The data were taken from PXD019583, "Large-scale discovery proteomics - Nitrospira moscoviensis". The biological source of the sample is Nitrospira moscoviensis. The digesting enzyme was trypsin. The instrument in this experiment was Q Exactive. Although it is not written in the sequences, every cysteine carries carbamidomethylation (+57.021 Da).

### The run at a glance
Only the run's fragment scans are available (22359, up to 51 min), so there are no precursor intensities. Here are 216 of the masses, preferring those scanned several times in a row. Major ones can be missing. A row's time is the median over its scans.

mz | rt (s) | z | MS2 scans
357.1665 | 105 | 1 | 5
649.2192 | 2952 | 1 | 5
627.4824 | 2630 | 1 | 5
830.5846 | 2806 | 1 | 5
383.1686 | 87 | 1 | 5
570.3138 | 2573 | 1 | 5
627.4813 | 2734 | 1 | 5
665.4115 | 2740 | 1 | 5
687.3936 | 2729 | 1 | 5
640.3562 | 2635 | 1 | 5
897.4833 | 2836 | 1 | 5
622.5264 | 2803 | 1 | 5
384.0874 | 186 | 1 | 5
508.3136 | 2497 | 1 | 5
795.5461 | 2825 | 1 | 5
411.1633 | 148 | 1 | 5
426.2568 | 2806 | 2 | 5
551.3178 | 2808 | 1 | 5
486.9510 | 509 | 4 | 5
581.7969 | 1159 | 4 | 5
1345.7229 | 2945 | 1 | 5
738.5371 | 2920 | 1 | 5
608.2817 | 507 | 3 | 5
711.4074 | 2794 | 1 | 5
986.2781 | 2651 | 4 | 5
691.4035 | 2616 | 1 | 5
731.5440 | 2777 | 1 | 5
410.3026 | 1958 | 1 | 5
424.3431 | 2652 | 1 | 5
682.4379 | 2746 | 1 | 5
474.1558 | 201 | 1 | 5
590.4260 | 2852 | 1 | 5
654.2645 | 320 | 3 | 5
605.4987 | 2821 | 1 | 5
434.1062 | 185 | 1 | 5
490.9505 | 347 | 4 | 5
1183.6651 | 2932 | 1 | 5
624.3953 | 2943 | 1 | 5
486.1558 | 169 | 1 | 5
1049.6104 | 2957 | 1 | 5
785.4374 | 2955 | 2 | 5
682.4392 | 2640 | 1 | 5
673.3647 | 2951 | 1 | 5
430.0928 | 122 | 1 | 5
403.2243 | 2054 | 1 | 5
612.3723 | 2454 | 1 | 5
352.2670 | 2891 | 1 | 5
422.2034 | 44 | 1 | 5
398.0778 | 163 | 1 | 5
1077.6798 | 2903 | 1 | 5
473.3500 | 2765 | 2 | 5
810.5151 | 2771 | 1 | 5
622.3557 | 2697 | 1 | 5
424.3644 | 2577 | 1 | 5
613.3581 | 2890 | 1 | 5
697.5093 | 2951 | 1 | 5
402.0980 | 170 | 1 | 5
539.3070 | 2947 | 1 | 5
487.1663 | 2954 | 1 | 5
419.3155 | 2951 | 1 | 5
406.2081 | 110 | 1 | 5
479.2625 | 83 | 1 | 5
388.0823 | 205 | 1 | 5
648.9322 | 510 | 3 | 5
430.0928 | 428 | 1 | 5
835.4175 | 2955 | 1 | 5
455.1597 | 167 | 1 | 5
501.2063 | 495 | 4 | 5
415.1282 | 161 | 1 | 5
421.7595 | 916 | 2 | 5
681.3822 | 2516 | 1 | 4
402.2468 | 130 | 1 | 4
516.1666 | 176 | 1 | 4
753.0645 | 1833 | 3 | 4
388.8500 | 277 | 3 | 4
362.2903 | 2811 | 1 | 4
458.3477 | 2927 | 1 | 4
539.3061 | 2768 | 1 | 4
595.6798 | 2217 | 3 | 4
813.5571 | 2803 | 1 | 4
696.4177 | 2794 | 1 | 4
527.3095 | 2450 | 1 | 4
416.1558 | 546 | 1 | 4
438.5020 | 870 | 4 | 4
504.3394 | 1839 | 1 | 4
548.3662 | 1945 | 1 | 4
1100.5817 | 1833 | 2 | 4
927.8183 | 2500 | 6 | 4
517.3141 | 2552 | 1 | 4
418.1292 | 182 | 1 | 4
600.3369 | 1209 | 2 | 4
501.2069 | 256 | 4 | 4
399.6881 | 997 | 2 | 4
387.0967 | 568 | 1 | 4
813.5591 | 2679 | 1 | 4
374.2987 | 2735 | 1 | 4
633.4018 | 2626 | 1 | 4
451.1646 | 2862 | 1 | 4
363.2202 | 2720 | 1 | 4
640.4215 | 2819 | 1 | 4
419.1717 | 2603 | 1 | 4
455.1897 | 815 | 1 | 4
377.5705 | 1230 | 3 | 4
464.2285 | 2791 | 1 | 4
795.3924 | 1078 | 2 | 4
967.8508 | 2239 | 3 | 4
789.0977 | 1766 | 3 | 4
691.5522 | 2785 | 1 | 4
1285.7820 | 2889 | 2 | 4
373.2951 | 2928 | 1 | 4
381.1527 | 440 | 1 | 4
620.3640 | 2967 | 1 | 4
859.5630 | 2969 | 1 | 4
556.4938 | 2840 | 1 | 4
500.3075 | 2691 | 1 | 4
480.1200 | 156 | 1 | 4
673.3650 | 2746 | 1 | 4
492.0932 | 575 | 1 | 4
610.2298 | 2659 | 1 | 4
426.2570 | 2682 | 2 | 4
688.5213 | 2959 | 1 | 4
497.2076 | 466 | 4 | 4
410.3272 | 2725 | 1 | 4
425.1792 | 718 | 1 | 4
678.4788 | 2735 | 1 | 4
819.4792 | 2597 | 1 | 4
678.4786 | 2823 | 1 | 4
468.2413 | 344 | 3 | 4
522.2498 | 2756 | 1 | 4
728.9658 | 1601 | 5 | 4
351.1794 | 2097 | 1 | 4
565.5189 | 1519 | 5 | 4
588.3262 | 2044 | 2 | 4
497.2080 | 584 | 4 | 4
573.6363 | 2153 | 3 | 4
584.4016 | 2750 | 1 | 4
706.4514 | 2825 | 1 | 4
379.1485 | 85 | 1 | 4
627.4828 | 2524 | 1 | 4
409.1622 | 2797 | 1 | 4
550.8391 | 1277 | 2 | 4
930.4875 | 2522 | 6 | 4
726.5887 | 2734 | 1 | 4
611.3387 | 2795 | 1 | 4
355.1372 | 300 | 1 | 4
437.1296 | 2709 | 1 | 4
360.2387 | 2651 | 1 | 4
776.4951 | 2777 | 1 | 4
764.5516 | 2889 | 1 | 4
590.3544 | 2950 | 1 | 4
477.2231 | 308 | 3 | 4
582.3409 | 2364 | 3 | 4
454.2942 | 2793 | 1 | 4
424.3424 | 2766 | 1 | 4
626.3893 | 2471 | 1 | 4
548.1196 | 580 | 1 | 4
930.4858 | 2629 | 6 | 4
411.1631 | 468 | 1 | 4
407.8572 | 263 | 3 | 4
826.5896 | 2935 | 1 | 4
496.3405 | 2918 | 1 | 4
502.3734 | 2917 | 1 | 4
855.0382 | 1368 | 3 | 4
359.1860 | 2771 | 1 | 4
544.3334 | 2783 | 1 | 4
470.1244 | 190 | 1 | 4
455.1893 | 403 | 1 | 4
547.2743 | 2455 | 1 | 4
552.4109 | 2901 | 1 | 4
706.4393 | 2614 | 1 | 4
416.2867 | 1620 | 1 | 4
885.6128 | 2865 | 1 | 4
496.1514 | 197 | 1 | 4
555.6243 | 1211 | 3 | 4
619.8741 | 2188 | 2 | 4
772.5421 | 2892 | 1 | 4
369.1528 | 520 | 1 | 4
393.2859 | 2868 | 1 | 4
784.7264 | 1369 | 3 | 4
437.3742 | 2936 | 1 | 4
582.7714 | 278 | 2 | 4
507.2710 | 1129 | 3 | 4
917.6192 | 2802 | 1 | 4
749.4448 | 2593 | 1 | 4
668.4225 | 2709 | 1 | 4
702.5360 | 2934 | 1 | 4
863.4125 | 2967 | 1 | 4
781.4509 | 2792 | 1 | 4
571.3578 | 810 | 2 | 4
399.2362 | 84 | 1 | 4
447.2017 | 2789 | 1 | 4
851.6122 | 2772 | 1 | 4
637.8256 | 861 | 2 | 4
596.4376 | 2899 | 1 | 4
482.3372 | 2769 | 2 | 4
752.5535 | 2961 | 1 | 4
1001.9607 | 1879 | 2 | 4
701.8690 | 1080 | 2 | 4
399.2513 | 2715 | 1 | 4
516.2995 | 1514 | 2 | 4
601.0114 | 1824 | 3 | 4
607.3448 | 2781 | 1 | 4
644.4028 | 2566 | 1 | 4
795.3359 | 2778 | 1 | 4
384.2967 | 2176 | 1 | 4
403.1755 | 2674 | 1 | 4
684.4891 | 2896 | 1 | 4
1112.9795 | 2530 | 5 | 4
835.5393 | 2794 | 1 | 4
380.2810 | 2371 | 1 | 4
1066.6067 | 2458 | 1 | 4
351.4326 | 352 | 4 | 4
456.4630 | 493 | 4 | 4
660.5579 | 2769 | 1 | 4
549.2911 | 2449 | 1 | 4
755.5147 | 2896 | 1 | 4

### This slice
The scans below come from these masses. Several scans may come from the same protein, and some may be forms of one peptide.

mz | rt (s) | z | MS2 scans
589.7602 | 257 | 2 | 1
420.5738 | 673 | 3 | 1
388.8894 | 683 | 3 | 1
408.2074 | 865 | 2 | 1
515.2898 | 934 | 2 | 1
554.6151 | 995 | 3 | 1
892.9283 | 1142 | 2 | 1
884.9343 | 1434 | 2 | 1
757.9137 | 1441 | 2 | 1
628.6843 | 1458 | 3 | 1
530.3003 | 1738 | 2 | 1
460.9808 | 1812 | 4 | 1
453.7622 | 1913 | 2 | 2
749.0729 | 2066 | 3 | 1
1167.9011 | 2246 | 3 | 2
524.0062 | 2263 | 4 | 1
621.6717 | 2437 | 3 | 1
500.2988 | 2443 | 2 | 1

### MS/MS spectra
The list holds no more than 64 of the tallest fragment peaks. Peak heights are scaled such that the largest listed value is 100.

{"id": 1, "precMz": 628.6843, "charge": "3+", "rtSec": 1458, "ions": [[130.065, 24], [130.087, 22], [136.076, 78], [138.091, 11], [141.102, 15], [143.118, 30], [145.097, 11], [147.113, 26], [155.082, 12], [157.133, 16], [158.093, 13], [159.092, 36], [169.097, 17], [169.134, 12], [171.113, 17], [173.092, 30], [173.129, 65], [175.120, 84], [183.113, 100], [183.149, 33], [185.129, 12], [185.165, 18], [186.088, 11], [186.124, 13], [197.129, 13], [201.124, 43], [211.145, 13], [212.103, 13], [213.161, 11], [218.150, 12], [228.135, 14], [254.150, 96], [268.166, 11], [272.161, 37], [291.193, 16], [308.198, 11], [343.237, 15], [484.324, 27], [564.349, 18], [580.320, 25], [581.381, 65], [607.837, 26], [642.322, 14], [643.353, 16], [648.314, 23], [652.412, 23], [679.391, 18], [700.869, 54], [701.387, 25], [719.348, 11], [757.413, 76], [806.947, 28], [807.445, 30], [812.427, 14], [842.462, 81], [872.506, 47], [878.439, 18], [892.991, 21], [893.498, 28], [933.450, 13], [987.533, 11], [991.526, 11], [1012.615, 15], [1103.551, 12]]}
First choice: VTAVLADRADGYAPPLVR - 99%
Source protein: threonine-phosphate decarboxylase (cobD, A0A0K2GBD4)
Ions assigned:
183.113  b2-H2O
254.150  b3-H2O
175.120  y1
842.462  y16 2+
136.076  immonium Y
757.413  y14 2+
173.129  a2
581.381  y5
700.869  b14 2+
872.506  y8
201.124  b2
272.161  b3
183.149  internal PL-CO
807.445  y15 2+ isotope
173.092  internal TA
143.118  internal AV-CO
893.498  y17 2+ isotope
806.947  y15 2+
484.324  y4
607.837  y11 2+
652.412  y6
892.991  y17 2+
564.349  y5-NH3
185.165  internal VL-CO
171.113  internal AV
169.097  internal AP
291.193  y5 2+
157.133  internal LA-CO
141.102  internal AP-CO
211.145  internal PL
158.093  y1-NH3
185.129  internal LA
155.082  internal TA-H2O
213.161  internal VL
987.533  y9
145.097  internal TA-CO
308.198  internal PPL

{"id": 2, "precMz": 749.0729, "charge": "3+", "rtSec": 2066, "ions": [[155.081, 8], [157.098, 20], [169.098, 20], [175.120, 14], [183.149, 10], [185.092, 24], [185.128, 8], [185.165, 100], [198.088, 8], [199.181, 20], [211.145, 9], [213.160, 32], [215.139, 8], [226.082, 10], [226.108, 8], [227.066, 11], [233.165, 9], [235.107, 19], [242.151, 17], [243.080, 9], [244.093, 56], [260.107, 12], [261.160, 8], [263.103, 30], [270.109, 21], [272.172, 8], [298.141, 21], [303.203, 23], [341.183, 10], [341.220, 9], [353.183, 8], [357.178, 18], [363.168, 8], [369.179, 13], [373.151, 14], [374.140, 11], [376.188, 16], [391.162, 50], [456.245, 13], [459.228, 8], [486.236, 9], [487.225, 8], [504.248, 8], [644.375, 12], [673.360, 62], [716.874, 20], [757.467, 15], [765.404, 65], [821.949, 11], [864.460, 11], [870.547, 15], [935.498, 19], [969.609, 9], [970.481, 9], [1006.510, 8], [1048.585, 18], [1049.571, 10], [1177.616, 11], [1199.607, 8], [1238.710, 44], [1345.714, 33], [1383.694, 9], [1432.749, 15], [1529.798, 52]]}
First choice: VIQDFLPSPAELAFREEGVK - 99%
Source protein: CopG family transcriptional regulator (NITMOv2_3938, A0A0K2GH82)
Ions assigned:
185.165  a2
765.404  y14 2+
673.360  y12 2+
244.093  internal QD
1529.798  y14
391.162  internal QDF
1345.714  y12
213.160  b2
263.103  internal DF
185.092  internal PS
303.203  y3
298.141  internal PAE
716.874  y13 2+
157.098  internal GV
169.098  internal PA
235.107  internal DF-CO
935.498  y8
1048.585  y9
357.178  internal IQD
242.151  internal IQ
376.188  internal DFL
1432.749  y13
456.245  b4
864.460  y7
1177.616  y10
821.949  y15 2+
183.149  internal LP-CO
233.165  internal FL-CO
211.145  internal LP
341.220  b3
185.128  internal LA
504.248  internal IQDF
261.160  internal FL
353.183  internal PSPA

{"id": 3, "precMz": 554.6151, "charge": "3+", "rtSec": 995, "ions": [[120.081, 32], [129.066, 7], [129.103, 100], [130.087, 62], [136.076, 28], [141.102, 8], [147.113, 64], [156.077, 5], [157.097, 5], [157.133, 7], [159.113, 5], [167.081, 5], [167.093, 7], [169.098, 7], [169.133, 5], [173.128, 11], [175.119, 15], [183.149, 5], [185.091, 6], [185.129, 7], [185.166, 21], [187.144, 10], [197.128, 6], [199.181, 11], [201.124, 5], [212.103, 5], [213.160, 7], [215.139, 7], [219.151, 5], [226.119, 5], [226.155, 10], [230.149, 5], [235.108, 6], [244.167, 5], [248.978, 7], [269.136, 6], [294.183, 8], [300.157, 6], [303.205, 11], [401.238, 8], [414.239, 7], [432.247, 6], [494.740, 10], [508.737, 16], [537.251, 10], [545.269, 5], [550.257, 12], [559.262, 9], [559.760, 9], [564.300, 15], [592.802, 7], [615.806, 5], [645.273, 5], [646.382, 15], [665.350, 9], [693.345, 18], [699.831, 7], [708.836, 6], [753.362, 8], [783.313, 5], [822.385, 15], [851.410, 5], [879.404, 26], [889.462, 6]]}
First choice: RMLYEEGHTLEGVK - 99%
Source protein: Transcriptional regulator, MerR family (NITMOv2_4462, A0A0K2GIS1)
Ions assigned:
129.103  y1-H2O
147.113  y1
130.087  y1-NH3
136.076  immonium Y
879.404  b7
693.345  b5
508.737  b8 2+
822.385  b6
564.300  b4
646.382  y6
550.257  b9-H2O 2+
303.205  y3
187.144  internal TL-CO
559.760  b9 2+ isotope
559.262  b9 2+
665.350  a5
401.238  b3
414.239  y4-H2O
215.139  internal TL
699.831  b12-H2O 2+
197.128  internal TL-H2O
708.836  b12 2+
300.157  internal LEG
432.247  y4
157.097  internal GV
201.124  b3 2+
851.410  a7
615.806  b10 2+

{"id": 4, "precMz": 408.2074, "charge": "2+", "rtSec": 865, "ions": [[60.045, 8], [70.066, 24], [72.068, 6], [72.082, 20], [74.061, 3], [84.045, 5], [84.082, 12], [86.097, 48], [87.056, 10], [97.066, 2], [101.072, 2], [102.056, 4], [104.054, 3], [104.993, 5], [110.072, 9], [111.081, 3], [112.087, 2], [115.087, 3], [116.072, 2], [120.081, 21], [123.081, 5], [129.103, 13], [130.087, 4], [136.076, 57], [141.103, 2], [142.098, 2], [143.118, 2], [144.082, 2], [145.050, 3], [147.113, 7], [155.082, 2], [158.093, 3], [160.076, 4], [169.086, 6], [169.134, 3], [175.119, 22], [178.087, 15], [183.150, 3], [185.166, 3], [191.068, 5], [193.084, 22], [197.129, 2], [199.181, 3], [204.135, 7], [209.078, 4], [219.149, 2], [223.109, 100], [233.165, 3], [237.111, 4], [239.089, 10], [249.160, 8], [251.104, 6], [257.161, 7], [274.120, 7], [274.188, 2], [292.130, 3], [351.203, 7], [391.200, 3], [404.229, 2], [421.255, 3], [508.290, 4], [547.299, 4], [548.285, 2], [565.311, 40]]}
First choice: SYGSFVR - 99%
Source protein: Heat shock protein, Hsp20 family (NITMOv2_2089, A0A0K2GC20)
Ions assigned:
223.109  a2
136.076  immonium Y
565.311  y5
175.119  y1
120.081  immonium F
72.082  immonium V
60.045  a1
274.120  internal GSF-H2O
257.161  y2-NH3
251.104  b2
508.290  y4
547.299  y5-H2O
292.130  internal GSF
391.200  internal GSFV
421.255  y3
158.093  y1-NH3
112.087  immonium R-NH3
404.229  y3-NH3
274.188  y2
548.285  y5-NH3

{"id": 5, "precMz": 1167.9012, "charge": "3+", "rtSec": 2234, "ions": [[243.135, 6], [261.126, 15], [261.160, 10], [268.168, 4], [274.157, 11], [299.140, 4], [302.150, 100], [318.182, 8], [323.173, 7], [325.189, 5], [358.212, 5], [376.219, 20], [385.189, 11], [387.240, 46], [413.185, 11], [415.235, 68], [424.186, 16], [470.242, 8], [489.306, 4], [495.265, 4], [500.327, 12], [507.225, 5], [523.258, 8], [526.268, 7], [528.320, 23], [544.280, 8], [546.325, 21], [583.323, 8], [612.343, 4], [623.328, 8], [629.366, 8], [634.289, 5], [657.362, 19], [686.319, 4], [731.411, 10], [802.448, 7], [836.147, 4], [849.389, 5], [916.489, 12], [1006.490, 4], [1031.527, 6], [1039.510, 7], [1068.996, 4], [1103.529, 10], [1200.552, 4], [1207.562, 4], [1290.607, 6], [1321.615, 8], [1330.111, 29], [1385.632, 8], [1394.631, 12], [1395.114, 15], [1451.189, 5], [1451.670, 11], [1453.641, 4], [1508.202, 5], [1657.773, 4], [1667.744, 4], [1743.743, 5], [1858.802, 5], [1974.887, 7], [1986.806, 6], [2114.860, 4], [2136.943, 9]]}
First choice: not identified

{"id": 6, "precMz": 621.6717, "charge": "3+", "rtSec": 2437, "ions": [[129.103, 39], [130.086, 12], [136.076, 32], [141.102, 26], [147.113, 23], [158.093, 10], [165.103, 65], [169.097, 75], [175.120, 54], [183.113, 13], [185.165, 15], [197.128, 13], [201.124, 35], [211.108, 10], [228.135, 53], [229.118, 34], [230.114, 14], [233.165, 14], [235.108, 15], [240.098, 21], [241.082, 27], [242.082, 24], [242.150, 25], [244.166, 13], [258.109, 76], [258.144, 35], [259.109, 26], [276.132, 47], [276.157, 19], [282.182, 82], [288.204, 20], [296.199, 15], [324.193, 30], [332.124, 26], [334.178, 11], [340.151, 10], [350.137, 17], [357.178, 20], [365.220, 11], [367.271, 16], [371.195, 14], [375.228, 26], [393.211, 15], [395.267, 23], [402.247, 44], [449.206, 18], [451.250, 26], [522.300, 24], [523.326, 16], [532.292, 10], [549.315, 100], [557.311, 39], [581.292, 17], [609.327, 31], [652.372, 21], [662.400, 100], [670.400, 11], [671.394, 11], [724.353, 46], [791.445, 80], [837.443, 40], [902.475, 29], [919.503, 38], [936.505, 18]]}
First choice: FQPALLQEVIDSFVEK - 99%
Source protein: Uncharacterized protein (NITMOv2_3627, A0A0K2GGQ6)
Ions assigned:
282.182  internal PAL
276.132  b2
724.353  y6
837.443  y7
129.103  y1-H2O
557.311  b5
258.144  y2-H2O
609.327  y5
375.228  y3
259.109  b2-NH3
332.124  internal DSF-H2O
522.300  y4
147.113  y1
395.267  internal PALL
652.372  b6-H2O
357.178  internal QEV
276.157  y2
936.505  y8
449.206  internal DSFV
350.137  internal DSF
523.326  internal PALLQ
371.195  internal LQE
130.086  y1-NH3
670.400  b6
334.178  internal SFV

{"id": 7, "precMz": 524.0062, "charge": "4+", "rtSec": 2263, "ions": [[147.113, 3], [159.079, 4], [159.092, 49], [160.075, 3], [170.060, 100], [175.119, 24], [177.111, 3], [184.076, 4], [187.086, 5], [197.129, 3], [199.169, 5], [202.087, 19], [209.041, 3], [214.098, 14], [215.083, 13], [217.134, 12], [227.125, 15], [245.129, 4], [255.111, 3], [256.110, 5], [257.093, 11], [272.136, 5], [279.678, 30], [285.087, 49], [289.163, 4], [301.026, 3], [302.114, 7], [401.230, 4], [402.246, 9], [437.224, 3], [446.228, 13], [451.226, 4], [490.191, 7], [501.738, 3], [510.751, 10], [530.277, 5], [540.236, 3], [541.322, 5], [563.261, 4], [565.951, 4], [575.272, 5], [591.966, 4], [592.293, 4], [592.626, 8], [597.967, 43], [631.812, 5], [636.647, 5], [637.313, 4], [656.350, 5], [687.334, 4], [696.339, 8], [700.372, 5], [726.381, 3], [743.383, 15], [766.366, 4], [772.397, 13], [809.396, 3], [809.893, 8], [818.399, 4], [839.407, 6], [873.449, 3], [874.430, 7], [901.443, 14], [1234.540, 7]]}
First choice: WDPFRELEEMSDRLNR - 99%
Source protein: Heat shock protein, Hsp20 family (NITMOv2_2089, A0A0K2GC20)
Ions assigned:
159.092  immonium W
597.967  y14 3+
279.678  y4 2+
175.119  y1
743.383  y6-NH3
772.397  internal PFRELE
446.228  y7 2+
217.134  internal PF-CO
510.751  y8 2+
402.246  y3
696.339  y11 2+
302.114  b2
874.430  y7-NH3
839.407  y13-NH3 2+
272.136  y2-NH3
575.272  y9 2+
631.812  y10 2+
656.350  y5-NH3
530.277  internal PFRE
541.322  y4-NH3
687.334  y11-H2O 2+
245.129  internal PF
289.163  y2
401.230  internal PFR
437.224  y7-H2O 2+

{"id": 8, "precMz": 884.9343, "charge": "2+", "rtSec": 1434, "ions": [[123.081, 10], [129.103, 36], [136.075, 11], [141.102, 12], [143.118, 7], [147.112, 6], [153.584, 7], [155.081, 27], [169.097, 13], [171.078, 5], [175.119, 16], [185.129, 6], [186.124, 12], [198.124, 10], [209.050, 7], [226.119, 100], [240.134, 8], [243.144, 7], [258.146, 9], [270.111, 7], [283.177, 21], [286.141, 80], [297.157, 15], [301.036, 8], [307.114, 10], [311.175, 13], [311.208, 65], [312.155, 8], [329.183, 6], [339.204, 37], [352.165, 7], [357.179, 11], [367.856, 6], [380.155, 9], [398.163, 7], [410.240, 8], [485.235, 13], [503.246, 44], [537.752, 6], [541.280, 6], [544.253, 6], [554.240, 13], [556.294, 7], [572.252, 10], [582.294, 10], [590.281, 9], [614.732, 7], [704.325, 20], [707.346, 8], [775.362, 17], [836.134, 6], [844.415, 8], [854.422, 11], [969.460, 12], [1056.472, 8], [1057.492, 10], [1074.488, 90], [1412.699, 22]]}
First choice: GDLAPGAIPAMAGGSPGKDS - 90%
Source protein: Uncharacterized protein (NITMOv2_0737, A0A0K2G889)
Ions assigned:
226.119  internal APG
1074.488  y12
286.141  b3
503.246  y5
339.204  internal LAPG
1412.699  y16
283.177  internal PGK
704.325  y8
775.362  y9
297.157  internal APGA
485.235  y5-H2O
357.179  b4
582.294  b7
258.146  a3
590.281  y6
1056.472  y12-H2O
329.183  a4
537.752  y12 2+

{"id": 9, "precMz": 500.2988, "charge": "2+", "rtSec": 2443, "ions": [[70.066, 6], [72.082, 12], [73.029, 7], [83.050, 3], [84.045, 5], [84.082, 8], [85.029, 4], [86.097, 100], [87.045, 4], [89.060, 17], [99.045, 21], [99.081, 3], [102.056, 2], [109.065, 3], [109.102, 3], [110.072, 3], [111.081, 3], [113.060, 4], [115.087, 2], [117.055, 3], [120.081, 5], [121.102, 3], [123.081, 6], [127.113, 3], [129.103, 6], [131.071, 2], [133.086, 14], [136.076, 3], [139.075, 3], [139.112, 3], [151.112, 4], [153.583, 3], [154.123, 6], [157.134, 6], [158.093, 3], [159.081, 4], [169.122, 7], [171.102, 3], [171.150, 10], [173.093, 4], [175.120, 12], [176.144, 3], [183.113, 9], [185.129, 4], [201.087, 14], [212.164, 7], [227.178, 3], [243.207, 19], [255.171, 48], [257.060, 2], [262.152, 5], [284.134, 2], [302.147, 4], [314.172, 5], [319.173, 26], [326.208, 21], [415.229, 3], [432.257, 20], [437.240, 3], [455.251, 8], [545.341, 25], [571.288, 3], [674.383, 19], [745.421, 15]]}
First choice: [+27.9949]-ILAELLGSR - 85%
Source protein: threonine-phosphate decarboxylase (cobD, A0A0K2GBD4)
Ions assigned:
86.097  immonium L/I
255.171  b2
319.173  y3
545.341  y5
326.208  b3
432.257  y4
674.383  y6
745.421  y7
201.087  internal AE
175.120  y1
455.251  b4
157.134  internal LA-CO
262.152  y2
314.172  internal LAE
84.045  immonium E-H2O
173.093  internal AE-CO
302.147  y3-NH3
185.129  internal LA
437.240  b4-H2O
158.093  y1-NH3
227.178  a2
415.229  y4-NH3
102.056  immonium E

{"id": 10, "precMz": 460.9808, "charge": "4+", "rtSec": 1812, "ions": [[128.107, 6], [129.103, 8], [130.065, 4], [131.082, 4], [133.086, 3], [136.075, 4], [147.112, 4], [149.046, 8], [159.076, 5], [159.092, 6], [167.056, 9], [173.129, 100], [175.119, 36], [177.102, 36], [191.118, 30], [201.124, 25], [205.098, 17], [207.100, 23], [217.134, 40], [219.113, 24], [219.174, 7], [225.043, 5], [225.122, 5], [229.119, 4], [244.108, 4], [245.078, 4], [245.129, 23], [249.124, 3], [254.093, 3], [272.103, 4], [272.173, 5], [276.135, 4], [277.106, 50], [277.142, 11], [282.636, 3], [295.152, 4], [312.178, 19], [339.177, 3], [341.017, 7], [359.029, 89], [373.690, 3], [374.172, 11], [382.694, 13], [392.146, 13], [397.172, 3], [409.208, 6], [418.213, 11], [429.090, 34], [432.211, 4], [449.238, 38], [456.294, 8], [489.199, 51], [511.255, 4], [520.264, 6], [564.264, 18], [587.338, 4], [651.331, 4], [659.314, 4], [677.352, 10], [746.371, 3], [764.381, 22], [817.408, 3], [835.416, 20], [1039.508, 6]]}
First choice: SLPFEDLGFASLDHHR - 99%
Source protein: PurE domain-containing protein (NITMOv2_0481, A0A0K2G8K9)
Ions assigned:
173.129  a2
489.199  internal PFED
449.238  y3
175.119  y1
201.124  b2
764.381  y6
835.416  y7
312.178  y2
564.264  y4
382.694  y6 2+
392.146  internal FED
374.172  internal PFE
418.213  y7 2+
677.352  y5
409.208  y7-H2O 2+
1039.508  y9
225.122  y3 2+
276.135  internal GFA
295.152  y2-NH3
432.211  y3-NH3
511.255  y9-H2O 2+
339.177  y5 2+
746.371  y6-H2O
373.690  y6-H2O 2+
282.636  y4 2+
817.408  y7-H2O

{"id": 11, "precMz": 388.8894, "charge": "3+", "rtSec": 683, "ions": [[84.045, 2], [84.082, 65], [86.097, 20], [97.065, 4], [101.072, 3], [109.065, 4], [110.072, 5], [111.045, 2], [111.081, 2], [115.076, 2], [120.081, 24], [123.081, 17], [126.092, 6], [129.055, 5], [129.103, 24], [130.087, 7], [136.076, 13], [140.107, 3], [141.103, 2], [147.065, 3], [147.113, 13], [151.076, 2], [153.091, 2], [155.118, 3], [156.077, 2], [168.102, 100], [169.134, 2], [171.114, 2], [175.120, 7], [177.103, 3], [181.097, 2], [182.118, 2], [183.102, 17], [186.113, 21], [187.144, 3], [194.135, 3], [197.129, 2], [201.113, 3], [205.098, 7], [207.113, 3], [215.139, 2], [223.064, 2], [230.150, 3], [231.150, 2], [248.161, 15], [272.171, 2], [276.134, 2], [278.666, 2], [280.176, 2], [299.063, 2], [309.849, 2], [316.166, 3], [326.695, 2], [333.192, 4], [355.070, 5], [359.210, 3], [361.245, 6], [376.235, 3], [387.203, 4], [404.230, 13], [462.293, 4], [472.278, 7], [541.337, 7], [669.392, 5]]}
First choice: no confident match

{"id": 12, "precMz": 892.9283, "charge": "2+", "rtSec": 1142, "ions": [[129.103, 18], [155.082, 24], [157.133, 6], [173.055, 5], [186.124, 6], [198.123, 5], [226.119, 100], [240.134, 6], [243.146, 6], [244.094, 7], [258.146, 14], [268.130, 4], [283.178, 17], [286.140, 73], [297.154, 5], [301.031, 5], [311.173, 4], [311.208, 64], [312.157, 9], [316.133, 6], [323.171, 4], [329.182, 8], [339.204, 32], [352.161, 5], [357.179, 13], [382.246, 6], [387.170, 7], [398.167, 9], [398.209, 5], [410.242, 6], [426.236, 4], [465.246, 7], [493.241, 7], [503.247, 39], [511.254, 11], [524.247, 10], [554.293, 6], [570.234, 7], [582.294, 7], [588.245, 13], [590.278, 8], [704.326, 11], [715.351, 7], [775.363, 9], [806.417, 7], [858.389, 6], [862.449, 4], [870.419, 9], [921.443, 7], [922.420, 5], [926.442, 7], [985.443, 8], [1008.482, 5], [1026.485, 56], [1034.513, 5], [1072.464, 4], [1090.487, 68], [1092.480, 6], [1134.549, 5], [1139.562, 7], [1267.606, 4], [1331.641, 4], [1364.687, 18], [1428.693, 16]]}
Compared with scan 8, the neutral mass is about 15.99 Da heavier. Recurring here: that scan's b3, b4, b7, y5, y6, y8 and y9. Shifted by that mass: that scan's y12 to 1090.487, y16 to 1428.693.
First choice: GDLAPGAIPAM[+15.9949]AGGSPGKDS - 99%
Source protein: Uncharacterized protein (NITMOv2_0737, A0A0K2G889)
Ions assigned:
226.119  internal APG
286.140  b3
1090.487  y12
1026.485  y12-CH4SO
503.247  y5
339.204  internal LAPG
1364.687  y16-CH4SO
283.178  internal PGK
1428.693  y16
258.146  a3
357.179  b4
704.326  y8
511.254  b6
775.363  y9
329.182  a4
590.278  y6
493.241  b6-H2O
582.294  b7
387.170  internal PAM[+15.9949]A
554.293  a7
316.133  internal PAM[+15.9949]
173.055  b2
1072.464  y12-H2O
1331.641  y15
268.130  b3-H2O

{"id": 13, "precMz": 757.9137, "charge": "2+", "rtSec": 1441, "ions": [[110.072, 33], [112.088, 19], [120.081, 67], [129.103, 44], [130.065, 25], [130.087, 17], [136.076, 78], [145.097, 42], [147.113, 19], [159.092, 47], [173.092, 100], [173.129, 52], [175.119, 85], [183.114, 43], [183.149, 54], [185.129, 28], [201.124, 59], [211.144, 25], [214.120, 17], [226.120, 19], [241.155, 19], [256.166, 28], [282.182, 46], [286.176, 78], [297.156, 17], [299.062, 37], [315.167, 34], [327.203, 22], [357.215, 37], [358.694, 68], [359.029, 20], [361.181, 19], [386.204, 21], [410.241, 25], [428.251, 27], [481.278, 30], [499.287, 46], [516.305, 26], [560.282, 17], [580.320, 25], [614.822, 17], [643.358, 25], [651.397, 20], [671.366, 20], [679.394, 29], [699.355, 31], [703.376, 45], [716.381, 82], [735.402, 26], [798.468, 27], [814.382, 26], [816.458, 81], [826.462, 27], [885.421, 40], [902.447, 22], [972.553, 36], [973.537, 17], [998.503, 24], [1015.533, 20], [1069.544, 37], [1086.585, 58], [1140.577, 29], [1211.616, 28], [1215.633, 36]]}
First choice: VTVENGVLTLQGER - 99%
Source protein: Heat shock protein, Hsp20 family (NITMOv2_2089, A0A0K2GC20)
Ions assigned:
175.119  y1
816.458  y7
201.124  b2
1086.585  y10
173.129  a2
282.182  b3-H2O
703.376  y6
183.114  b2-H2O
1069.544  y10-NH3
1215.633  y11
972.553  y9
699.355  b7
361.181  y3
112.088  immonium R-NH3
Looks chimeric with: TAIAAALADAENRAR, 2+, precursor 757.41. Ions: b2 173.092, b3 286.176, b4 357.215, b5 428.251, b6 499.287, y6 716.381, y8 902.447, y9 1015.533

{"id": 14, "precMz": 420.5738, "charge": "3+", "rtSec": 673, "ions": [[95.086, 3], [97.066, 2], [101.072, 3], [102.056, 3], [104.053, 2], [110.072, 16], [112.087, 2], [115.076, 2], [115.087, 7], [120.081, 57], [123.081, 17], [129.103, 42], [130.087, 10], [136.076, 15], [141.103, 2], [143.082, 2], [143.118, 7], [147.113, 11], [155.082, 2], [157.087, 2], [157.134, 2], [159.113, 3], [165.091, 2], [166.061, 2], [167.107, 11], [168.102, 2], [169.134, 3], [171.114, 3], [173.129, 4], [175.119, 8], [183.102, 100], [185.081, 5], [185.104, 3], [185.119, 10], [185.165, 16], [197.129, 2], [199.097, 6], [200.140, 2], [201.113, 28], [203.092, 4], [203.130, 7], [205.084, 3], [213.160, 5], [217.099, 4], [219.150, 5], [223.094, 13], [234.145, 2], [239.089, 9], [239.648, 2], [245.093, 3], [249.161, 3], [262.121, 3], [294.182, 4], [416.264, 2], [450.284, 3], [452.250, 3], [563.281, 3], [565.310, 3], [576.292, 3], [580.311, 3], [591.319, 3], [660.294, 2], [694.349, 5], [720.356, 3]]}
First choice: LVAAGKEPM[+15.9949]LSK - 90%
Source protein: Uncharacterized protein (NITMOv2_3627, A0A0K2GGQ6)
Ions assigned:
129.103  y1-H2O
185.165  a2
147.113  y1
130.087  y1-NH3
213.160  b2
102.056  immonium E
591.319  y5
720.356  y6
104.053  immonium M
234.145  y2

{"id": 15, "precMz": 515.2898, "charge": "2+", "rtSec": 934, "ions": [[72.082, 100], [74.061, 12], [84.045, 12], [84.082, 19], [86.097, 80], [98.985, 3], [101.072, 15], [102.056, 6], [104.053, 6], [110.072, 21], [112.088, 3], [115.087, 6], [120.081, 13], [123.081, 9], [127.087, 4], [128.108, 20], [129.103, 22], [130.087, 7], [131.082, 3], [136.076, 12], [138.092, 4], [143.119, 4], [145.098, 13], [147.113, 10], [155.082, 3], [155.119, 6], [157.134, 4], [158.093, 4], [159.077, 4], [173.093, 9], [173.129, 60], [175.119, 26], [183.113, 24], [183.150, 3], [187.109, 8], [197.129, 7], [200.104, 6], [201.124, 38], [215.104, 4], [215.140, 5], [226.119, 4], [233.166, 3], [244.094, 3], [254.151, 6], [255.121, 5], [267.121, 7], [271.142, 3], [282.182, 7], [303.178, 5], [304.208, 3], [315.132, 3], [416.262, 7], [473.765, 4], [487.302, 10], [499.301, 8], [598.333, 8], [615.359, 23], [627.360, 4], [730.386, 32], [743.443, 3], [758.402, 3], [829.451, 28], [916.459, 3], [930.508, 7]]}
First choice: VTVDQALQR - 99%
Source protein: PurE domain-containing protein (NITMOv2_0481, A0A0K2G8K9)
Ions assigned:
72.082  immonium V
86.097  immonium L/I
173.129  a2
201.124  b2
730.386  y6
829.451  y7
175.119  y1
183.113  b2-H2O
615.359  y5
101.072  immonium Q
74.061  immonium T
84.045  immonium Q-NH3
487.302  y4
598.333  y5-NH3
187.109  internal VD-CO
416.262  y3
282.182  b3-H2O
930.508  y8
200.104  internal QA
303.178  y2
215.104  internal VD
158.093  y1-NH3
112.088  immonium R-NH3
315.132  internal DQA
244.094  internal DQ

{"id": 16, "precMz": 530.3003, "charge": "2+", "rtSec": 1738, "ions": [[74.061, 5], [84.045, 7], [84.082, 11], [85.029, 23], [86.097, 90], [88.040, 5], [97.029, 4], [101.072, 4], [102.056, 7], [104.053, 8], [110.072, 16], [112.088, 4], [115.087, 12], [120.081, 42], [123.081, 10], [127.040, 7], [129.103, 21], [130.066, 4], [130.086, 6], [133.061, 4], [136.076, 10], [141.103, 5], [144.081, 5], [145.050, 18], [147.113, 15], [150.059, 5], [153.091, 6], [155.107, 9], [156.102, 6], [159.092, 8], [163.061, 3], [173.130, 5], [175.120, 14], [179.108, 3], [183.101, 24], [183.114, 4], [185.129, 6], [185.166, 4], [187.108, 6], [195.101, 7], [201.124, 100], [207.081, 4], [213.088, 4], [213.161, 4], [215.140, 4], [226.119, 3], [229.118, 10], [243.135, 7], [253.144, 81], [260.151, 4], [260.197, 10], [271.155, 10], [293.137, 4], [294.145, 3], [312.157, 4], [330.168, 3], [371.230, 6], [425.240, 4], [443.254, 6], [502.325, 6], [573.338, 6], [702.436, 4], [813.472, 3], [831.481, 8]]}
First choice: DIETVLEIK - 99%
Source protein: Transcriptional regulator, MerR family (NITMOv2_4462, A0A0K2GIS1)
Ions assigned:
201.124  a2
86.097  immonium L/I
129.103  y1-H2O
147.113  y1
84.082  immonium K-NH3
260.197  y2
229.118  b2
831.481  y7
84.045  immonium E-H2O
102.056  immonium E
130.086  y1-NH3
502.325  y4
371.230  y3-H2O
74.061  immonium T
88.040  a1
702.436  y6
330.168  a3
813.472  y7-H2O

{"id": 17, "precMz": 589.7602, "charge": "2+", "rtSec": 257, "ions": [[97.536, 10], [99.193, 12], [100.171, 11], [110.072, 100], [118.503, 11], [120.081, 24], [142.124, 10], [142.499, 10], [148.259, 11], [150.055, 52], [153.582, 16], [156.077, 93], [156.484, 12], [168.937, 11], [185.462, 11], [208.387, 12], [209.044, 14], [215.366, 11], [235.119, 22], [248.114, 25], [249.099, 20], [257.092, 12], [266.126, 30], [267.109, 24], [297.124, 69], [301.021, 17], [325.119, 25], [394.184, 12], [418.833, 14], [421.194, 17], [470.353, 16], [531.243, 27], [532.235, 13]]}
First choice: no confident match

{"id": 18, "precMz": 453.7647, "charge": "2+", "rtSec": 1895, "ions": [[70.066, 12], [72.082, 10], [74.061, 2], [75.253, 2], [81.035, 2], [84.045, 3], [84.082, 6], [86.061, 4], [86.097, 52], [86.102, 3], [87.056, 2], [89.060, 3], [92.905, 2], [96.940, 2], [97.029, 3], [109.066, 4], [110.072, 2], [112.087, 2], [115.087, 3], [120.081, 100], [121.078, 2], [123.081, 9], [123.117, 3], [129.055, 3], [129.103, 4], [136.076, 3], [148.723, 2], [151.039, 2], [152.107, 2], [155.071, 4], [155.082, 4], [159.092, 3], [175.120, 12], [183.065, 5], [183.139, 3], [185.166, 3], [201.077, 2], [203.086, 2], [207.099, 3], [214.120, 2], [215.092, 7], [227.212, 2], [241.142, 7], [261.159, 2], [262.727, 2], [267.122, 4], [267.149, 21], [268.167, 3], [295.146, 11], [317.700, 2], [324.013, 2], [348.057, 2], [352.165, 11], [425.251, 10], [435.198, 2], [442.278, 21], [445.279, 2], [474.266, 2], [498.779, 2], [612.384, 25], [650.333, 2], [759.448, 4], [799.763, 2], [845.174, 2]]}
First choice: FFGLPGLR - 95%
Source protein: threonine-phosphate decarboxylase (cobD, A0A0K2GBD4)
Ions assigned:
120.081  immonium F
86.097  immonium L/I
612.384  y6
267.149  a2
442.278  y4
70.066  immonium P
175.120  y1
295.146  b2
352.165  b3
425.251  y4-NH3
759.448  y7
155.082  internal PG
268.167  internal GLP
112.087  immonium R-NH3

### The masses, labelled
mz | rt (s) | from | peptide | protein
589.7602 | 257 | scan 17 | no label | -
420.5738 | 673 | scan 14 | LVAAGKEPM[+15.9949]LSK | Uncharacterized protein (A0A0K2GGQ6)
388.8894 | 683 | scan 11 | no label | -
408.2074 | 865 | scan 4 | SYGSFVR | Heat shock protein, Hsp20 family (A0A0K2GC20)
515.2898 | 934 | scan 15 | VTVDQALQR | PurE domain-containing protein (A0A0K2G8K9)
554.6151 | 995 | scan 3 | RMLYEEGHTLEGVK | Transcriptional regulator, MerR family (A0A0K2GIS1)
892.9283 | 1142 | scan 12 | GDLAPGAIPAM[+15.9949]AGGSPGKDS | Uncharacterized protein (A0A0K2G889)
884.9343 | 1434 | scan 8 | GDLAPGAIPAMAGGSPGKDS | Uncharacterized protein (A0A0K2G889)
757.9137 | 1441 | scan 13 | VTVENGVLTLQGER | Heat shock protein, Hsp20 family (A0A0K2GC20)
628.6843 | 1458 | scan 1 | VTAVLADRADGYAPPLVR | cobD
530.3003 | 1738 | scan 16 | DIETVLEIK | Transcriptional regulator, MerR family (A0A0K2GIS1)
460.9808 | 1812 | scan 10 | SLPFEDLGFASLDHHR | PurE domain-containing protein (A0A0K2G8K9)
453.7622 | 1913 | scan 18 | FFGLPGLR | cobD
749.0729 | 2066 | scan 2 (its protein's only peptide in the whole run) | VIQDFLPSPAELAFREEGVK | CopG family transcriptional regulator (A0A0K2GH82) (rests on one peptide)
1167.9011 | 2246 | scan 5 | no label | -
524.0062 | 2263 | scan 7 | WDPFRELEEMSDRLNR | Heat shock protein, Hsp20 family (A0A0K2GC20)
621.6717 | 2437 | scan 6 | FQPALLQEVIDSFVEK | Uncharacterized protein (A0A0K2GGQ6)
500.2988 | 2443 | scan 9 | [+27.9949]-ILAELLGSR | cobD

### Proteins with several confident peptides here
- Scans 1, 9 and 18: 3 peptides of threonine-phosphate decarboxylase (cobD, A0A0K2GBD4). These scans cover residues 124-141, 228-235 and 364-372 of its 372 residues.
- Scans 3 and 16: 2 peptides of Transcriptional regulator, MerR family (NITMOv2_4462, A0A0K2GIS1). These scans cover residues 55-77 of its 115 residues.
- Scans 4, 7 and 13: 3 peptides of Heat shock protein, Hsp20 family (NITMOv2_2089, A0A0K2GC20). These scans cover residues 6-21, 70-83 and 100-106 of its 148 residues.
- Scans 6 and 14: 2 peptides of Uncharacterized protein (NITMOv2_3627, A0A0K2GGQ6). These scans cover residues 5-20 and 192-203 of its 332 residues.
- Scans 10 and 15: 2 peptides of PurE domain-containing protein (NITMOv2_0481, A0A0K2G8K9). These scans cover residues 18-26 and 29-44 of its 253 residues.